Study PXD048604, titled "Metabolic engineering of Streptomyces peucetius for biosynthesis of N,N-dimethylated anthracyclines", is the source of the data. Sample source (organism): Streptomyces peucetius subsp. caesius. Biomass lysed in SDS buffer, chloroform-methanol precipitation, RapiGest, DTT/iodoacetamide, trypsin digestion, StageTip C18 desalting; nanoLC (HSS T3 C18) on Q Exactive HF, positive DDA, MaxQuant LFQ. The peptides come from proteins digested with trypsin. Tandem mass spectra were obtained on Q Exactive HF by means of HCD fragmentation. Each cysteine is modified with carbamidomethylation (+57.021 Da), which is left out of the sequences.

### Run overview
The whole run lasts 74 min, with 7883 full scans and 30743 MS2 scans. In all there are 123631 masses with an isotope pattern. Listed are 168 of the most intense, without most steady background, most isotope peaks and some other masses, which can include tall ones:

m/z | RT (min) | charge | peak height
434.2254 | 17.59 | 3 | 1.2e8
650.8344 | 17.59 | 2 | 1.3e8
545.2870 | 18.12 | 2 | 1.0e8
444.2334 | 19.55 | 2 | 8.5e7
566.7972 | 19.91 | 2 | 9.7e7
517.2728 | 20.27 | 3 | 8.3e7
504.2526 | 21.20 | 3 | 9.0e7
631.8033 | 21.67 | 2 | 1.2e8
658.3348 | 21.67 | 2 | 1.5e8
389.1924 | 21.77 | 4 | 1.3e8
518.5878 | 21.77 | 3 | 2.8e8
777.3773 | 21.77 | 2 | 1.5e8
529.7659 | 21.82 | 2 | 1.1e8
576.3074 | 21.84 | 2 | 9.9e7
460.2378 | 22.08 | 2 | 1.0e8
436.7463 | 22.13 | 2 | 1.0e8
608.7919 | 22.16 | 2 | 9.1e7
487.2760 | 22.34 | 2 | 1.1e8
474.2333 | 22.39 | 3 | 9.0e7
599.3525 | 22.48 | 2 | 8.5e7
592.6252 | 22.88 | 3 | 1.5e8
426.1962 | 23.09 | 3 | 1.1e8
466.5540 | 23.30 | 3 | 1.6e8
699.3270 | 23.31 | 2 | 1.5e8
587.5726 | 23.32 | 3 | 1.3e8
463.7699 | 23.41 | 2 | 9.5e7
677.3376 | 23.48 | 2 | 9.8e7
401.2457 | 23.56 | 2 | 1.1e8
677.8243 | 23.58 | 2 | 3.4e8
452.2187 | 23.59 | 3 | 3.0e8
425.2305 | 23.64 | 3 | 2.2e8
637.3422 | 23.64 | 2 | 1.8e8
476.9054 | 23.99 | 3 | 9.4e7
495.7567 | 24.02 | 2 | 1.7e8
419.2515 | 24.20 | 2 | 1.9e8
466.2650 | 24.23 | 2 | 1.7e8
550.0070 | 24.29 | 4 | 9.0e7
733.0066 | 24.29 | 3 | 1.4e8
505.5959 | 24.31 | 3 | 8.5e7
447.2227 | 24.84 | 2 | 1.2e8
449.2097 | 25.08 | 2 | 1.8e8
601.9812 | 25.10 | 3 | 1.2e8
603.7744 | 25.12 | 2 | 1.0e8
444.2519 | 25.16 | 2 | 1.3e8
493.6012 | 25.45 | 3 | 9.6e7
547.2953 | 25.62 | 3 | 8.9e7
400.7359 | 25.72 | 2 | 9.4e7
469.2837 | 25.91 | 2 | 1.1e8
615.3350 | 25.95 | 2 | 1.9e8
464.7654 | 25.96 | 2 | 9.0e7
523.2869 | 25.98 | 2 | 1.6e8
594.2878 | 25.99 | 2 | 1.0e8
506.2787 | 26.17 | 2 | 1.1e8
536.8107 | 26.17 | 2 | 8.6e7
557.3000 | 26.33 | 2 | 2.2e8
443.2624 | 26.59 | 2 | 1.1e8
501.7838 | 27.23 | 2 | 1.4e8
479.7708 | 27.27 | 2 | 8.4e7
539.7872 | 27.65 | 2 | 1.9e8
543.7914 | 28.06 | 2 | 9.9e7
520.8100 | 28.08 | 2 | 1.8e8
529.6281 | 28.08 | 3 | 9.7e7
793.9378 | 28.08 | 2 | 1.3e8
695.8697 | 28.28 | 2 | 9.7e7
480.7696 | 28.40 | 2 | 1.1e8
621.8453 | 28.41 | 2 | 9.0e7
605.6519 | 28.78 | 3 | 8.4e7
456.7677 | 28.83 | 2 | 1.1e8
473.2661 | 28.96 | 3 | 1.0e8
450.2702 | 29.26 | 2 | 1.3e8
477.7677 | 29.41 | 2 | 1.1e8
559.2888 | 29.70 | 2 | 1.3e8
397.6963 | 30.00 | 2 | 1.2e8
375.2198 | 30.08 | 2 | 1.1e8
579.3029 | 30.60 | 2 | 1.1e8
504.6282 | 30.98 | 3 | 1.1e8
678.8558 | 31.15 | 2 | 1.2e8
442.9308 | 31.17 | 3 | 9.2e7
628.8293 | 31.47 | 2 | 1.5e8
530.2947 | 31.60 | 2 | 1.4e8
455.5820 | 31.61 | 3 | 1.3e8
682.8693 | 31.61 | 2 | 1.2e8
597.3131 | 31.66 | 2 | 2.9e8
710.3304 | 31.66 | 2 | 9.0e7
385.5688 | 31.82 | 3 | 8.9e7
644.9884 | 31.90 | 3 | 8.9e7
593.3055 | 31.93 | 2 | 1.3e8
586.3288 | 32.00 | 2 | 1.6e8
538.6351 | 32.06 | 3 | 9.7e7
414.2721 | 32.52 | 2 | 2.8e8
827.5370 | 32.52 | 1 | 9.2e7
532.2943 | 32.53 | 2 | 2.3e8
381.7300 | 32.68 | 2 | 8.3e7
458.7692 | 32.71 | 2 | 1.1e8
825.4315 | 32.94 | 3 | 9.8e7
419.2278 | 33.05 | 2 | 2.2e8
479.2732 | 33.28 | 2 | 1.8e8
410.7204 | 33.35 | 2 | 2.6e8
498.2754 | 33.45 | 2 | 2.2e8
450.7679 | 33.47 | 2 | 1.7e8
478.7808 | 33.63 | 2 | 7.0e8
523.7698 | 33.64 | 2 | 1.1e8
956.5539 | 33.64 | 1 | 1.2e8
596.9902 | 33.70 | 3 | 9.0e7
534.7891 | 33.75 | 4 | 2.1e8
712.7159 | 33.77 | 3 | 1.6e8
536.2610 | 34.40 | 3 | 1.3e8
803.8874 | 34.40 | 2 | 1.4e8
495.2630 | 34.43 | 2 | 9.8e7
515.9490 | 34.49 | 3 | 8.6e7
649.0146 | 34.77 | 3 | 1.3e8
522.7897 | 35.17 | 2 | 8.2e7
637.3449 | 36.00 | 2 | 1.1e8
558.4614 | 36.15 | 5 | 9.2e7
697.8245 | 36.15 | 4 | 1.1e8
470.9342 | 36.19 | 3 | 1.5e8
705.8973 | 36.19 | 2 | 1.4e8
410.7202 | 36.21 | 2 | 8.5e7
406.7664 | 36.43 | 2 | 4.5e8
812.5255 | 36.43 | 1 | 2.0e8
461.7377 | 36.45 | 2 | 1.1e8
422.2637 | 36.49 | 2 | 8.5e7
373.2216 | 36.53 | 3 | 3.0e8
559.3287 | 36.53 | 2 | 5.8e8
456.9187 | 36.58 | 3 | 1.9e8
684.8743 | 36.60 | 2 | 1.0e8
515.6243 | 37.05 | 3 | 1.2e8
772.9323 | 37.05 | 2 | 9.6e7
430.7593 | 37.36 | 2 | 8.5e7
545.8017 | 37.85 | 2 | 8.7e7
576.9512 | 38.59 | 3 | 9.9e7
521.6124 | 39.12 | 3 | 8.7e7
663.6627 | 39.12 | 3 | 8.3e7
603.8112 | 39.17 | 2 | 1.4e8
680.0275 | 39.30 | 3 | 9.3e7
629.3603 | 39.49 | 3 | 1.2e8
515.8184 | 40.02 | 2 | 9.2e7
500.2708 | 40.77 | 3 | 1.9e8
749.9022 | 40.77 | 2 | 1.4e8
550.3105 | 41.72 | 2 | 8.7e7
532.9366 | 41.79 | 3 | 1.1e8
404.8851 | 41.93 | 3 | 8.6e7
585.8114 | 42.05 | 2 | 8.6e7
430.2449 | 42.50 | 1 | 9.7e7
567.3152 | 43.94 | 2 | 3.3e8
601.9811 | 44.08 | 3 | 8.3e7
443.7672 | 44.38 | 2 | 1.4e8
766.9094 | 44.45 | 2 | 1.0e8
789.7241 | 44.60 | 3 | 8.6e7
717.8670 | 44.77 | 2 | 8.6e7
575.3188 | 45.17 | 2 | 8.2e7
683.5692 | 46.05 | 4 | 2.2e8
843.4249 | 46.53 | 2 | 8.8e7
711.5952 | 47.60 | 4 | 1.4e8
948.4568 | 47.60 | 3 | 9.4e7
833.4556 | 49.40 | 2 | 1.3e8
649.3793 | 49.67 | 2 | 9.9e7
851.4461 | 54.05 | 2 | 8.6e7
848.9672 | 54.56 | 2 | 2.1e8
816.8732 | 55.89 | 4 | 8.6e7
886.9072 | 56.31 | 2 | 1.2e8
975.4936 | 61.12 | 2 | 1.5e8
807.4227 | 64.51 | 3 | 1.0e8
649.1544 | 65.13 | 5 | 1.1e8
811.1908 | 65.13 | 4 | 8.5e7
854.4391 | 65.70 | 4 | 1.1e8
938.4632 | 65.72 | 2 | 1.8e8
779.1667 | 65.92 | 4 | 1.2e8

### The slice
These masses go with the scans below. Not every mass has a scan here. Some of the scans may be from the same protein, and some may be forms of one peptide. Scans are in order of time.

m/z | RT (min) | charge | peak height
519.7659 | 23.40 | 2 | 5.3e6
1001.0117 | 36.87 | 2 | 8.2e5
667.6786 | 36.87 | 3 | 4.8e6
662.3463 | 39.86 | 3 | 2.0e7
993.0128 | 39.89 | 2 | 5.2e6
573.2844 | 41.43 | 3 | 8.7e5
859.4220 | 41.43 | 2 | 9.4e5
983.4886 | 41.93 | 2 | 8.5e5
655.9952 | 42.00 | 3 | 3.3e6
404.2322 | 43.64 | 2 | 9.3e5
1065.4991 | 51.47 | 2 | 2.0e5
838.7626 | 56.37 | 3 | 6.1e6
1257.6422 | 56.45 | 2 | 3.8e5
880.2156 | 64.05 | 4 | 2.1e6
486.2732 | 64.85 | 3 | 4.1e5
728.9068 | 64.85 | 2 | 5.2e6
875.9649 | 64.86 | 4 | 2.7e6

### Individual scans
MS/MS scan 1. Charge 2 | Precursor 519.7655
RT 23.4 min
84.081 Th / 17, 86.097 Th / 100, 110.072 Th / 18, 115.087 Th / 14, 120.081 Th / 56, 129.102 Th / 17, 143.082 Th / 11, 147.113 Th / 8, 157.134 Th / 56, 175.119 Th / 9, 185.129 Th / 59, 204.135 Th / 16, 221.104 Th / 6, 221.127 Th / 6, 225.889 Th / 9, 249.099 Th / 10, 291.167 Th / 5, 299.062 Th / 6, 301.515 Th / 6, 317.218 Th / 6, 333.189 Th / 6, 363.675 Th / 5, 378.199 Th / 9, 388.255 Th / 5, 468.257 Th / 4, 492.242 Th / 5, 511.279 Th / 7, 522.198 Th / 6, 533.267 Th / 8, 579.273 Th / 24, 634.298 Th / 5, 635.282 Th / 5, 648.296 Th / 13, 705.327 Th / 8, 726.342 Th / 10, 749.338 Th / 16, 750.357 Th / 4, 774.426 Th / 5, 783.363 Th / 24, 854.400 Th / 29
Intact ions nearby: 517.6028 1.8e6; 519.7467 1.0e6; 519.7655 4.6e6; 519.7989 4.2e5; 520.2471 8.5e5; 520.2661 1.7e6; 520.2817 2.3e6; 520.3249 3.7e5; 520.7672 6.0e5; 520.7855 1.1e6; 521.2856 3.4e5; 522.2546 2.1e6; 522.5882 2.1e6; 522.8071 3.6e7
Matches:
#1 LAAGFSNSGSK [99%]
Fragment assignments: 84.081 (imm K-NH3); 86.097 (imm L/I); 115.087 (AA-CO internal); 120.081 (imm F); 129.102 (y1-H2O); 143.082 (AA internal); 147.113 (y1); 157.134 (a2); 185.129 (b2); 291.167 (y3); 363.675 (y7²⁺); 378.199 (y4); 492.242 (y5); 579.273 (y6); 726.342 (y7); 783.363 (y8); 854.400 (y9)

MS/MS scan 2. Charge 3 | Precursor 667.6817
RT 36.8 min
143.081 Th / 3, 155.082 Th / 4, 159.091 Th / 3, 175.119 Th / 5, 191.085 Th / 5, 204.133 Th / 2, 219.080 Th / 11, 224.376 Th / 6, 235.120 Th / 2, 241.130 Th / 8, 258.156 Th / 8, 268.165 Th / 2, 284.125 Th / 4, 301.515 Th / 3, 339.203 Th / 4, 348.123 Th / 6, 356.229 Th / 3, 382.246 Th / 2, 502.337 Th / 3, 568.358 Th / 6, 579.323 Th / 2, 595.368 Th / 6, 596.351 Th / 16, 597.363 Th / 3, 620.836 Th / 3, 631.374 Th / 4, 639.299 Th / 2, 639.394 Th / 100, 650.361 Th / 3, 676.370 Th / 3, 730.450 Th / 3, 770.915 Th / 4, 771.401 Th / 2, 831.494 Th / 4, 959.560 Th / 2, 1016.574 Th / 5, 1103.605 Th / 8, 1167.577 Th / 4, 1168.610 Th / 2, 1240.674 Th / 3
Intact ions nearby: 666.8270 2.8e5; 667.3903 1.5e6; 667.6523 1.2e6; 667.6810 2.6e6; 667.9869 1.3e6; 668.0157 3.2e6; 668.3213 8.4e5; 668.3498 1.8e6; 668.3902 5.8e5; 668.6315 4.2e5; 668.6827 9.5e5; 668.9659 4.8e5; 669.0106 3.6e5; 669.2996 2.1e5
Matches:
#1 M[Oxidation]AEITAQHSGQTVETIIR [90%]
Source protein: ATP-dependent Clp protease proteolytic subunit (clpP, A0ABY6IHH4)
Fragment assignments: 155.082 (b2-CH4SO); 175.119 (y1); 191.085 (a2); 219.080 (b2); 284.125 (b3-CH4SO); 348.123 (b3); 502.337 (y4); 620.836 (y11²⁺); 631.374 (y5); 730.450 (y6); 770.915 (y14²⁺); 831.494 (y7); 959.560 (y8); 1016.574 (y9); 1103.605 (y10); 1240.674 (y11)

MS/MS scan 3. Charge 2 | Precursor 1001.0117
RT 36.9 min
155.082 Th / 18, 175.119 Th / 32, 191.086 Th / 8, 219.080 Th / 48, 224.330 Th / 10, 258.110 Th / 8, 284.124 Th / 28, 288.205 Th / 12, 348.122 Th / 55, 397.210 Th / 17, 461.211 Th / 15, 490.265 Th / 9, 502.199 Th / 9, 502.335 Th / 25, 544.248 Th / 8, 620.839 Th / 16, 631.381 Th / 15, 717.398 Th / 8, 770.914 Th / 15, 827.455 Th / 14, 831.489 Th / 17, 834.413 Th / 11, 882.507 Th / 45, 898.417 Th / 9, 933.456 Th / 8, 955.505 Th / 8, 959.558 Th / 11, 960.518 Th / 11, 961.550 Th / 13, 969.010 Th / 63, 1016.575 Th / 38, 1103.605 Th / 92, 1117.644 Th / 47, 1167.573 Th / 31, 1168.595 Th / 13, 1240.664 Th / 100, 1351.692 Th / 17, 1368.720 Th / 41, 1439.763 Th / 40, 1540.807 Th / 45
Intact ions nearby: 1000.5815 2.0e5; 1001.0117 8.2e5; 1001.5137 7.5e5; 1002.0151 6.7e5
The same neutral mass as scan 2, at another charge and at about the same time. The peaks in common include that scan's y5, y7, y8, y9, y10, y11, y11²⁺ and y14²⁺.
Matches:
#1 M[Oxidation]AEITAQHSGQTVETIIR [99%]
Source protein: ATP-dependent Clp protease proteolytic subunit (clpP, A0ABY6IHH4)
Fragment assignments: 155.082 (b2-CH4SO); 175.119 (y1); 191.086 (a2); 219.080 (b2); 284.124 (b3-CH4SO); 288.205 (y2); 348.122 (b3); 397.210 (b4-CH4SO); 461.211 (b4); 502.335 (y4); 544.248 (b5-H2O); 620.839 (y11²⁺); 631.381 (y5); 770.914 (y14²⁺); 827.455 (y15²⁺); 831.489 (y7); 834.413 (b8-CH4SO); 898.417 (b8); 959.558 (y8); 969.010 (parent-CH4SO²⁺); 1016.575 (y9); 1103.605 (y10); 1240.664 (y11); 1351.692 (y12-NH3); 1368.720 (y12); 1439.763 (y13); 1540.807 (y14)

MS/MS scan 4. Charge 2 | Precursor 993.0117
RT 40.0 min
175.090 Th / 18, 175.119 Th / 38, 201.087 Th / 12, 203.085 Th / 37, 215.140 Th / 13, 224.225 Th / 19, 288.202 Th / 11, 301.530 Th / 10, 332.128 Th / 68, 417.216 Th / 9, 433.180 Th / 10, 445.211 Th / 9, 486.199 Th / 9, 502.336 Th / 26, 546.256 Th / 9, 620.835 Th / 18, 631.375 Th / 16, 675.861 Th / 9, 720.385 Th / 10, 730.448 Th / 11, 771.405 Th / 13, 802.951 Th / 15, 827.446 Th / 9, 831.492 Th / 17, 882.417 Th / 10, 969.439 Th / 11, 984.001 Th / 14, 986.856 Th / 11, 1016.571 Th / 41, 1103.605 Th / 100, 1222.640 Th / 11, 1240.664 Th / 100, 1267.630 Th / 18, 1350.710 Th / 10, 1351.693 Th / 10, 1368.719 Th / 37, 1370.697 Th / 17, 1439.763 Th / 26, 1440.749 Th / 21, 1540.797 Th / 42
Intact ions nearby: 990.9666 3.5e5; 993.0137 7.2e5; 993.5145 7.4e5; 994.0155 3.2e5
Relative to scan 3, the neutral mass is about 16.00 Da lighter. Recurring here: that scan's y9, y10, y11, y11²⁺, y12, y13, y14 and y15²⁺. Shifted by that mass: that scan's b2 to 203.085, b3 to 332.128, b4 to 445.211, b8 to 882.417.
Matches:
#1 MAEITAQHSGQTVETIIR [99%]
Source protein: ATP-dependent Clp protease proteolytic subunit (clpP, A0ABY6IHH4)
Fragment assignments: 175.090 (a2); 175.119 (y1); 201.087 (AE internal); 203.085 (b2); 215.140 (IT internal); 288.202 (y2); 332.128 (b3); 417.216 (a4); 445.211 (b4); 502.336 (y4); 546.256 (b5); 620.835 (y11²⁺); 631.375 (y5); 675.861 (y12-H2O²⁺); 720.385 (y13²⁺); 730.448 (y6); 827.446 (y15²⁺); 831.492 (y7); 882.417 (b8); 969.439 (b9); 984.001 (parent-H2O²⁺); 1016.571 (y9); 1103.605 (y10); 1222.640 (y11-H2O); 1240.664 (y11); 1350.710 (y12-H2O); 1351.693 (y12-NH3); 1368.719 (y12); 1439.763 (y13); 1540.797 (y14)

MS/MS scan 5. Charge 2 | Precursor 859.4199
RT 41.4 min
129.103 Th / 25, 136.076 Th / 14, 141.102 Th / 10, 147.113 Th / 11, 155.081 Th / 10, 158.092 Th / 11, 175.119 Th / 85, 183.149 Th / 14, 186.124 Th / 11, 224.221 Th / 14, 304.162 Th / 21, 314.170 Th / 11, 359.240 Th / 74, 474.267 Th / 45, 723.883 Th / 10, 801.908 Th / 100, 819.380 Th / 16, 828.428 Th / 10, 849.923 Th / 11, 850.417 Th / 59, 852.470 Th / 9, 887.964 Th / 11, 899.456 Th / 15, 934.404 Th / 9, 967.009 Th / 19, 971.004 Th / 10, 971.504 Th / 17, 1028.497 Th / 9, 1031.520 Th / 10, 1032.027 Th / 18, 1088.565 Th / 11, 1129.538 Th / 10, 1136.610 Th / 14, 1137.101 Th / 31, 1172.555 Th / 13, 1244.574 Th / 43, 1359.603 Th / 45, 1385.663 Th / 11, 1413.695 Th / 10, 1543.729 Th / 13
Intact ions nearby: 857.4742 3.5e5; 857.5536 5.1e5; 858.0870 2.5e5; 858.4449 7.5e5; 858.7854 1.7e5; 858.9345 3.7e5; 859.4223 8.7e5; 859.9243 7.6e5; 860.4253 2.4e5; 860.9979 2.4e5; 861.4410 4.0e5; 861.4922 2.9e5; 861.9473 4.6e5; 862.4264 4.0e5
Matches:
#1 DSIGGVVRDETDDLAR [99%]
Fragment assignments: 158.092 (y1-NH3); 175.119 (y1); 359.240 (y3); 474.267 (y4); 801.908 (y15²⁺); 819.380 (y7); 850.417 (parent-H2O²⁺); 899.456 (b9); 934.404 (y8); 1028.497 (b10); 1129.538 (b11); 1172.555 (y10-NH3); 1244.574 (b12); 1359.603 (b13); 1385.663 (y13-NH3); 1543.729 (b15)

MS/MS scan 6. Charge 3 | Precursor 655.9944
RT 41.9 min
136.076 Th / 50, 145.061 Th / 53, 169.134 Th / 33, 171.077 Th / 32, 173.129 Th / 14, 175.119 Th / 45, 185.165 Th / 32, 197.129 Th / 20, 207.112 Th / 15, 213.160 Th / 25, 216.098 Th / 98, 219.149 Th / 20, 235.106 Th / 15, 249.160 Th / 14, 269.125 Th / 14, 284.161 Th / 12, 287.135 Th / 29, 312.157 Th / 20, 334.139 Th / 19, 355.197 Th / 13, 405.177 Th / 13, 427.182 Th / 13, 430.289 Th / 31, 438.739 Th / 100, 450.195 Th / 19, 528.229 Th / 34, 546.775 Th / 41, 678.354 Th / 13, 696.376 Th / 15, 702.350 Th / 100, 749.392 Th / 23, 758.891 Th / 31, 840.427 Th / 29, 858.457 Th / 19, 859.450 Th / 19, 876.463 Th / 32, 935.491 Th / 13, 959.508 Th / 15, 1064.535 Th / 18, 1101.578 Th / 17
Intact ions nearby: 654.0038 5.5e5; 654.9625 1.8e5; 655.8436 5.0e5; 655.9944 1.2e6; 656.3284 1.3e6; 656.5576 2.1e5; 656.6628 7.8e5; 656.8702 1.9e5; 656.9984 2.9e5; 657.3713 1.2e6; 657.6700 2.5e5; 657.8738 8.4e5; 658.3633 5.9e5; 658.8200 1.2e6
Matches:
#1 SGAAYLPVDTDYPADRVR [99%]
Fragment assignments: 136.076 (imm Y); 145.061 (b2); 169.134 (PV-CO internal); 175.119 (y1); 197.129 (PV internal); 207.112 (AY-CO internal); 216.098 (b3); 235.106 (AY internal); 269.125 (b4-H2O); 287.135 (b4); 312.157 (PVD internal); 430.289 (y3); 438.739 (y7²⁺); 450.195 (b5); 528.229 (PVDTD internal); 546.775 (y9²⁺); 696.376 (y6-NH3); 702.350 (y12²⁺); 758.891 (y13²⁺); 840.427 (y14²⁺); 858.457 (y7-H2O); 859.450 (y7-NH3); 876.463 (y7)
Further peaks fit a co-eluting peptide: VFESVASYGVPR, 2+, precursor 655.84. Ions: 678.354 (y6); 749.392 (y7); 935.491 (y9); 1064.535 (y10)

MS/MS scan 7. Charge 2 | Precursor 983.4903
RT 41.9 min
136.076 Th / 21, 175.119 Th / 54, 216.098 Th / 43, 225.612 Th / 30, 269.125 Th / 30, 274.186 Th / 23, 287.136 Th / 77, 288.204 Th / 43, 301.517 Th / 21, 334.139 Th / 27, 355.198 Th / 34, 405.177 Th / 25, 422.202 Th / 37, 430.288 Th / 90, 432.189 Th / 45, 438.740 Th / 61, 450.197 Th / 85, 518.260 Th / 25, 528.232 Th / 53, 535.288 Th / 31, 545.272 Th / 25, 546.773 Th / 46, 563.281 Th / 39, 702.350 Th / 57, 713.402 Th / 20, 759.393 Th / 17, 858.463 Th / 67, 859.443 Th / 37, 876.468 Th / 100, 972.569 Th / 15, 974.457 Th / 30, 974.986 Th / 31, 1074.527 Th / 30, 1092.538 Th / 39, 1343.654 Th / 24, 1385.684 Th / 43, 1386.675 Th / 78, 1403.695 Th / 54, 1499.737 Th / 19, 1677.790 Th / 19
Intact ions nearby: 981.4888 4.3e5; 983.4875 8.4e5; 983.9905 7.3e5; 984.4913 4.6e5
Same neutral mass as scan 6, in a different charge state and at about the same time. Shared peaks include that scan's b3, b4, b5, y1, y3, y7, y9²⁺ and y12²⁺.
Matches:
#1 SGAAYLPVDTDYPADRVR [99%]
Fragment assignments: 136.076 (imm Y); 175.119 (y1); 216.098 (b3); 269.125 (b4-H2O); 274.186 (y2); 287.136 (b4); 422.202 (a5); 430.288 (y3); 432.189 (b5-H2O); 450.197 (b5); 528.232 (PVDTD internal); 535.288 (a6); 545.272 (b6-H2O); 546.773 (y9²⁺); 563.281 (b6); 702.350 (y12²⁺); 713.402 (y6); 759.393 (b8); 858.463 (y7-H2O); 859.443 (y7-NH3); 876.468 (y7); 974.457 (y8-NH3); 974.986 (parent-NH3²⁺); 1074.527 (y9-H2O); 1092.538 (y9); 1385.684 (y12-H2O); 1386.675 (y12-NH3); 1403.695 (y12); 1499.737 (y13-NH3)

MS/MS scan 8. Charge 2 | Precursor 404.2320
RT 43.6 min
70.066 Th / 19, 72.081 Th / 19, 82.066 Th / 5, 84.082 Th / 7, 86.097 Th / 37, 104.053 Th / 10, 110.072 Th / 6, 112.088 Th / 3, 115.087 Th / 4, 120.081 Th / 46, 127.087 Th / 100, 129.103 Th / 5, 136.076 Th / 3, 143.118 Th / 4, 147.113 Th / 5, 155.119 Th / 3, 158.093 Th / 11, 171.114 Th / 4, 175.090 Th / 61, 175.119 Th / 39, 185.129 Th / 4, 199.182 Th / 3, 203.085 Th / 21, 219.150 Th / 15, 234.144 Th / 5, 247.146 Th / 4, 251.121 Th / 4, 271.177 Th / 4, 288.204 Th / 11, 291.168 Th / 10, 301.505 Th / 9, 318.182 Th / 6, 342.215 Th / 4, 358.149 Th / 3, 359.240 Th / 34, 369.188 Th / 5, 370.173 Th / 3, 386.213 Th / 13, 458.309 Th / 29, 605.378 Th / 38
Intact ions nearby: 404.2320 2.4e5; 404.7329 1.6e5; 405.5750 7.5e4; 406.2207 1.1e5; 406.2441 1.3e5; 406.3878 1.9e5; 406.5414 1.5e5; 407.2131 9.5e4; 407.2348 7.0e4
Matches:
#1 AMFVALR [99%]
Fragment assignments: 72.081 (imm V); 86.097 (imm L/I); 104.053 (imm M); 112.088 (imm R-NH3); 120.081 (imm F); 143.118 (VA-CO internal); 158.093 (y1-NH3); 171.114 (VA internal); 175.090 (a2); 175.119 (y1); 185.129 (AL internal); 203.085 (b2); 219.150 (FV-CO internal); 247.146 (FV internal); 271.177 (y2-NH3); 288.204 (y2); 318.182 (FVA internal); 342.215 (y3-NH3); 359.240 (y3); 458.309 (y4); 605.378 (y5)

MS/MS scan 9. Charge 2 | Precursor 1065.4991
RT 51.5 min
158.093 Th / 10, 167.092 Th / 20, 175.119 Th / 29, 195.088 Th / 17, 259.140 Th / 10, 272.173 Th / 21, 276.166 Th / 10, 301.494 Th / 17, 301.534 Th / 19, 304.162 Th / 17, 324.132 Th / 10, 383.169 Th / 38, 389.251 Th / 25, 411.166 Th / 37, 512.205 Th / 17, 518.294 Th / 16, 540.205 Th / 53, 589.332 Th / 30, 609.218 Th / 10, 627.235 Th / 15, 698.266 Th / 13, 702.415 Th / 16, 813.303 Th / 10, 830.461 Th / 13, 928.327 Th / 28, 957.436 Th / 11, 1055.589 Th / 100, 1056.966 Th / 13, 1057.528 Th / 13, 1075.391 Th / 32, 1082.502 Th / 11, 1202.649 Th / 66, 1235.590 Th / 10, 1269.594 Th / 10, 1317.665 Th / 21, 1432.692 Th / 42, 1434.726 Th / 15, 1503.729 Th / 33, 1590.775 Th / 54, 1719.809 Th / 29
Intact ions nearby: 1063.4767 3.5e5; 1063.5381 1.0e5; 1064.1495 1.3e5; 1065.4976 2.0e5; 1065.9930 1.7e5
Matches:
#1 TDGHESADDFPQQLAELTR [90%]
Fragment assignments: 158.093 (y1-NH3); 167.092 (GH-CO internal); 175.119 (y1); 195.088 (GH internal); 259.140 (y2-NH3); 276.166 (y2); 324.132 (GHE internal); 383.169 (a4); 389.251 (y3); 411.166 (b4); 518.294 (y4); 540.205 (b5); 589.332 (y5); 609.218 (b6-H2O); 627.235 (b6); 698.266 (b7); 702.415 (y6); 813.303 (b8); 830.461 (y7); 928.327 (b9); 957.436 (y17²⁺); 1055.589 (y9); 1056.966 (parent-NH3²⁺); 1075.391 (b10); 1202.649 (y10); 1317.665 (y11); 1432.692 (y12); 1503.729 (y13); 1590.775 (y14); 1719.809 (y15)

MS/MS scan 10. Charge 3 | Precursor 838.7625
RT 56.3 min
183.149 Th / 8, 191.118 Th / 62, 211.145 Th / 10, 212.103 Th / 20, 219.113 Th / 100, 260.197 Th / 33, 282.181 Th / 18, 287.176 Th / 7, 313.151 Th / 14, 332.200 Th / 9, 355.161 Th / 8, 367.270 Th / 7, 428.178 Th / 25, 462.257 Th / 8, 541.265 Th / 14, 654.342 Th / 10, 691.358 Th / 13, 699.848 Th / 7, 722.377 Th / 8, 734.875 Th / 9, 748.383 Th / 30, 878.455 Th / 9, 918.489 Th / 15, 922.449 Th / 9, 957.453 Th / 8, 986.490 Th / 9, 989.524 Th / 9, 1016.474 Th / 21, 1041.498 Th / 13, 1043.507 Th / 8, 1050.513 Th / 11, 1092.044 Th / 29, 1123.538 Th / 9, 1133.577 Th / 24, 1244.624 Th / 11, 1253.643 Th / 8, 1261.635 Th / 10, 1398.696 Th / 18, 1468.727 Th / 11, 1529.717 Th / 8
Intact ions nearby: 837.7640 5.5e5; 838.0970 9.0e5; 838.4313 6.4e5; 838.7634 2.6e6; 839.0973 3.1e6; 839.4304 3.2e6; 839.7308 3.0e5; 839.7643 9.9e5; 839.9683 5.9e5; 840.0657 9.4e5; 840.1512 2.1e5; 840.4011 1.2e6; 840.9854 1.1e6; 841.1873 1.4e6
Matches:
#1 FALPNTDILMHQGSAGLGGTASDIK [99%]
Source protein: ATP-dependent Clp protease proteolytic subunit (clpP, A0ABY6IHH4)
Fragment assignments: 183.149 (LP-CO internal); 191.118 (a2); 211.145 (LP internal); 212.103 (PN internal); 219.113 (b2); 260.197 (y2); 282.181 (ALP internal); 313.151 (PNT internal); 332.200 (b3); 428.178 (PNTD internal); 462.257 (y4); 541.265 (PNTDI internal); 654.342 (PNTDIL internal); 691.358 (y7); 699.848 (y15²⁺); 748.383 (y8); 878.455 (y18²⁺); 918.489 (y10); 986.490 (y20²⁺); 989.524 (y11); 1043.507 (y21²⁺); 1092.044 (y22²⁺); 1133.577 (y13); 1244.624 (y14-NH3); 1253.643 (b11); 1261.635 (y14); 1398.696 (y15); 1529.717 (y16)

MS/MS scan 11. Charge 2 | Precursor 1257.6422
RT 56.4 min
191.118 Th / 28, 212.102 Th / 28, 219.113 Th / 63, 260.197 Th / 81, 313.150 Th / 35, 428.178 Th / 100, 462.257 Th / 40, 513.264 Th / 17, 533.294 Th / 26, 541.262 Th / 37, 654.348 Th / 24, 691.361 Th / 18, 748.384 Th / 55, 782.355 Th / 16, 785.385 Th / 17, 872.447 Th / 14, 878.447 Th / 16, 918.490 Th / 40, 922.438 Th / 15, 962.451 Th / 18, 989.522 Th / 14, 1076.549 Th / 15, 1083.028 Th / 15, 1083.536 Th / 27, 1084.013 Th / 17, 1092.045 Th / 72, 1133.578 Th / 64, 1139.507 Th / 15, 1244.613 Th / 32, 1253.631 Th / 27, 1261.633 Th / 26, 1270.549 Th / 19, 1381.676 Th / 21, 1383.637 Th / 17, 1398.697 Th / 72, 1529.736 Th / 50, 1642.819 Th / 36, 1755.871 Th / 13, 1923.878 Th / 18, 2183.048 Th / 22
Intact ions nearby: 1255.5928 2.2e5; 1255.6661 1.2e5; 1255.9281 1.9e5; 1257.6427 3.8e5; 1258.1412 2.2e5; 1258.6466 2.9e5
Same neutral mass as scan 10, at another charge and at about the same time. The peaks in common include that scan's y10, y11, y13, y14, y15, y16, y18²⁺ and y22²⁺.
Matches:
#1 FALPNTDILMHQGSAGLGGTASDIK [99%]
Source protein: ATP-dependent Clp protease proteolytic subunit (clpP, A0ABY6IHH4)
Fragment assignments: 191.118 (a2); 212.102 (PN internal); 219.113 (b2); 260.197 (y2); 313.150 (PNT internal); 428.178 (PNTD internal); 462.257 (y4); 533.294 (y5); 541.262 (PNTDI internal); 654.348 (PNTDIL internal); 691.361 (y7); 748.384 (y8); 872.447 (b8); 878.447 (y18²⁺); 918.490 (y10); 989.522 (y11); 1076.549 (y12); 1083.028 (y22-H2O²⁺); 1083.536 (y22-NH3²⁺); 1092.045 (y22²⁺); 1133.578 (y13); 1244.613 (y14-NH3); 1253.631 (b11); 1261.633 (y14); 1381.676 (b12); 1398.697 (y15); 1529.736 (y16); 1642.819 (y17); 2183.048 (y22)

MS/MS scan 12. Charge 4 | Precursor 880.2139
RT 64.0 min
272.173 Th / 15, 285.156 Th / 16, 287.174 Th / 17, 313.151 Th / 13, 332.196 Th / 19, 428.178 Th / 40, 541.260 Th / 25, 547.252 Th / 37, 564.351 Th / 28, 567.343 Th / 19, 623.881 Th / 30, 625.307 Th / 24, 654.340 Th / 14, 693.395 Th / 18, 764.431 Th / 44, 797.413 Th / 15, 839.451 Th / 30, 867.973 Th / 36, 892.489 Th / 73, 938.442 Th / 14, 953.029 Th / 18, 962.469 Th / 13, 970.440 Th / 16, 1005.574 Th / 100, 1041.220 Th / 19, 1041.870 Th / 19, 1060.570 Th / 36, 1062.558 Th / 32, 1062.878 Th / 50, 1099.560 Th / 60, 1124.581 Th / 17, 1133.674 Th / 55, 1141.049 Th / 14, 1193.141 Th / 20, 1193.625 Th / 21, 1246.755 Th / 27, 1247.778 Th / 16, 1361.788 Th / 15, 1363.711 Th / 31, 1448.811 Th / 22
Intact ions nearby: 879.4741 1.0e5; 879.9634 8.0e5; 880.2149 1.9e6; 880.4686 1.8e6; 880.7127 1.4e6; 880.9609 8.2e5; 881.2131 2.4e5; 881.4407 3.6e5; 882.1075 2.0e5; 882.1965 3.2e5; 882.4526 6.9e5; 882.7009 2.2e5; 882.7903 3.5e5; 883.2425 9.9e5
Matches:
#1 FALPNTDILM[Oxidation]HQGSAGLGGTASDIKIQAEYLLR picked at isotope +1 [95%]
Source protein: ATP-dependent Clp protease proteolytic subunit (clpP, A0ABY6IHH4)
Fragment assignments: 285.156 (GLGG internal); 313.151 (PNT internal); 332.196 (b3); 428.178 (PNTD internal); 541.260 (PNTDI internal); 564.351 (y4); 567.343 (y9²⁺); 623.881 (y10²⁺); 693.395 (y5); 764.431 (y6); 839.451 (y15²⁺); 867.973 (y16²⁺); 892.489 (y7); 953.029 (y18²⁺); 1005.574 (y8); 1060.570 (y21²⁺); 1062.558 (y30³⁺); 1133.674 (y9); 1193.141 (y23²⁺); 1246.755 (y10); 1361.788 (y11); 1448.811 (y12)

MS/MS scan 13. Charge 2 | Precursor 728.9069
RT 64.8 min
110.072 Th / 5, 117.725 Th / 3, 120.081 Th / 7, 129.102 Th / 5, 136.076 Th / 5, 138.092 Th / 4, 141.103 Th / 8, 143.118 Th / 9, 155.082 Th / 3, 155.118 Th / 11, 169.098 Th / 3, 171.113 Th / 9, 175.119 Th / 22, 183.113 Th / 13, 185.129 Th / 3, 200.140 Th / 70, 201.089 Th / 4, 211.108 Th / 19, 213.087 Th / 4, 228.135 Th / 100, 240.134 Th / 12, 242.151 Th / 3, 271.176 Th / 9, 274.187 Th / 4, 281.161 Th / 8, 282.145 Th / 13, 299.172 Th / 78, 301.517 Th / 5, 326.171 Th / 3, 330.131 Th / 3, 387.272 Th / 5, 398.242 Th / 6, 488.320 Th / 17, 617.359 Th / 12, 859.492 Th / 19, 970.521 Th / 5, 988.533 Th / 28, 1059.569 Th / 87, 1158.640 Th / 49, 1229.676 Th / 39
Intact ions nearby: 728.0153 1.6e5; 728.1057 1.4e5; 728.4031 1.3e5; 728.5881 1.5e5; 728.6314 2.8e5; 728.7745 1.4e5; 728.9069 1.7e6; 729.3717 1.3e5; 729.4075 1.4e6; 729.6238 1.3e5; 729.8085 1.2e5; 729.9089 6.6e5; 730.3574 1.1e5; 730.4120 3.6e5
Matches:
#1 NLAVAEELETLVR [99%]
Fragment assignments: 143.118 (AV-CO internal); 171.113 (AV internal); 175.119 (y1); 185.129 (LA internal); 200.140 (a2); 201.089 (AE internal); 211.108 (b2-NH3); 228.135 (b2); 242.151 (AVA internal); 271.176 (a3); 274.187 (y2); 281.161 (b3-H2O); 282.145 (b3-NH3); 299.172 (b3); 330.131 (AEE internal); 387.272 (y3); 398.242 (b4); 488.320 (y4); 617.359 (y5); 859.492 (y7); 970.521 (y8-H2O); 988.533 (y8); 1059.569 (y9); 1158.640 (y10); 1229.676 (y11)

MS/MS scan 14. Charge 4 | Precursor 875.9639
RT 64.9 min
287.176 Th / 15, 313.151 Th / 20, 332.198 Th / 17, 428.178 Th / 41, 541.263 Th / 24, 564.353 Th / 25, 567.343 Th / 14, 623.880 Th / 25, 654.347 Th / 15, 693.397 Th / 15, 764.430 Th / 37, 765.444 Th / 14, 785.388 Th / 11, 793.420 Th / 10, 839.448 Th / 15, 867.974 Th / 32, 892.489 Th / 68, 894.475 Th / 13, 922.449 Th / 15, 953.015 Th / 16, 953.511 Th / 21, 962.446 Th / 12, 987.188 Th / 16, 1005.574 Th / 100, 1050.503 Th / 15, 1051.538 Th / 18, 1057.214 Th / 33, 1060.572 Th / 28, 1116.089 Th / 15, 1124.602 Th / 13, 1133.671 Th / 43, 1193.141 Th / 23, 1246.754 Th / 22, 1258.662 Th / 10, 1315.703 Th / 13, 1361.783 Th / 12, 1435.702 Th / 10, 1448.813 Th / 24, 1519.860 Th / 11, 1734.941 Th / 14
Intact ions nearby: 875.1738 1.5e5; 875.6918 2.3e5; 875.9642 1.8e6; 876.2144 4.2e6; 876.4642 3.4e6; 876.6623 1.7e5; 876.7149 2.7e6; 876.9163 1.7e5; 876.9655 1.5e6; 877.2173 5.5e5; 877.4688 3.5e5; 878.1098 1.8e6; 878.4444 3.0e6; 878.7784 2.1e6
Against scan 11, this peptide measures about 986.56 Da heavier. Shifted by that mass: scan 11's y2 to 1246.754 (y10 here), y4 to 1448.813 (y12 here), y5 to 1519.860 (y13 here), y8 to 1734.941 (y16 here).
Matches:
#1 FALPNTDILMHQGSAGLGGTASDIKIQAEYLLR [99%]
Source protein: ATP-dependent Clp protease proteolytic subunit (clpP, A0ABY6IHH4)
Fragment assignments: 313.151 (PNT internal); 332.198 (b3); 428.178 (PNTD internal); 541.263 (PNTDI internal); 564.353 (y4); 567.343 (y9²⁺); 623.880 (y10²⁺); 654.347 (PNTDIL internal); 693.397 (y5); 764.430 (y6); 867.974 (y16²⁺); 892.489 (y7); 1005.574 (y8); 1057.214 (y30³⁺); 1060.572 (y21²⁺); 1116.089 (y22-NH3²⁺); 1124.602 (y22²⁺); 1133.671 (y9); 1193.141 (y23²⁺); 1246.754 (y10); 1258.662 (y24²⁺); 1361.783 (y11); 1448.813 (y12); 1519.860 (y13); 1734.941 (y16)

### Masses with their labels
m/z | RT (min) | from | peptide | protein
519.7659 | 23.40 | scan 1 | LAAGFSNSGSK | -
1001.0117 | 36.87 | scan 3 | M[Oxidation]AEITAQHSGQTVETIIR | clpP
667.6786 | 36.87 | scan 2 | M[Oxidation]AEITAQHSGQTVETIIR | clpP
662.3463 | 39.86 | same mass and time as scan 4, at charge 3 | MAEITAQHSGQTVETIIR | clpP
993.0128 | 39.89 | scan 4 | MAEITAQHSGQTVETIIR | clpP
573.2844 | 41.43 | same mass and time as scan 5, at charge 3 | DSIGGVVRDETDDLAR | -
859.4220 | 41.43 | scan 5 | DSIGGVVRDETDDLAR | -
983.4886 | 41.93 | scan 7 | SGAAYLPVDTDYPADRVR | -
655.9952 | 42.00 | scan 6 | SGAAYLPVDTDYPADRVR | -
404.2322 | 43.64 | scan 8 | AMFVALR | -
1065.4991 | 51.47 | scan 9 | TDGHESADDFPQQLAELTR | -
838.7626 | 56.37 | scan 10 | FALPNTDILMHQGSAGLGGTASDIK | clpP
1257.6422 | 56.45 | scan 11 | FALPNTDILMHQGSAGLGGTASDIK | clpP
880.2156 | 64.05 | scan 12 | FALPNTDILM[Oxidation]HQGSAGLGGTASDIKIQAEYLLR picked at isotope +1 | clpP
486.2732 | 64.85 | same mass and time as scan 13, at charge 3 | NLAVAEELETLVR | -
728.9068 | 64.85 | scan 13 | NLAVAEELETLVR | -
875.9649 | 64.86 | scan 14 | FALPNTDILMHQGSAGLGGTASDIKIQAEYLLR | clpP

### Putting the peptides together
- Scans 2, 3, 4, 10, 11, 12 and 14: 3 peptides of ATP-dependent Clp protease proteolytic subunit (clpP, A0ABY6IHH4). These scans cover residues 110-142 and 147-164 of its 201 residues.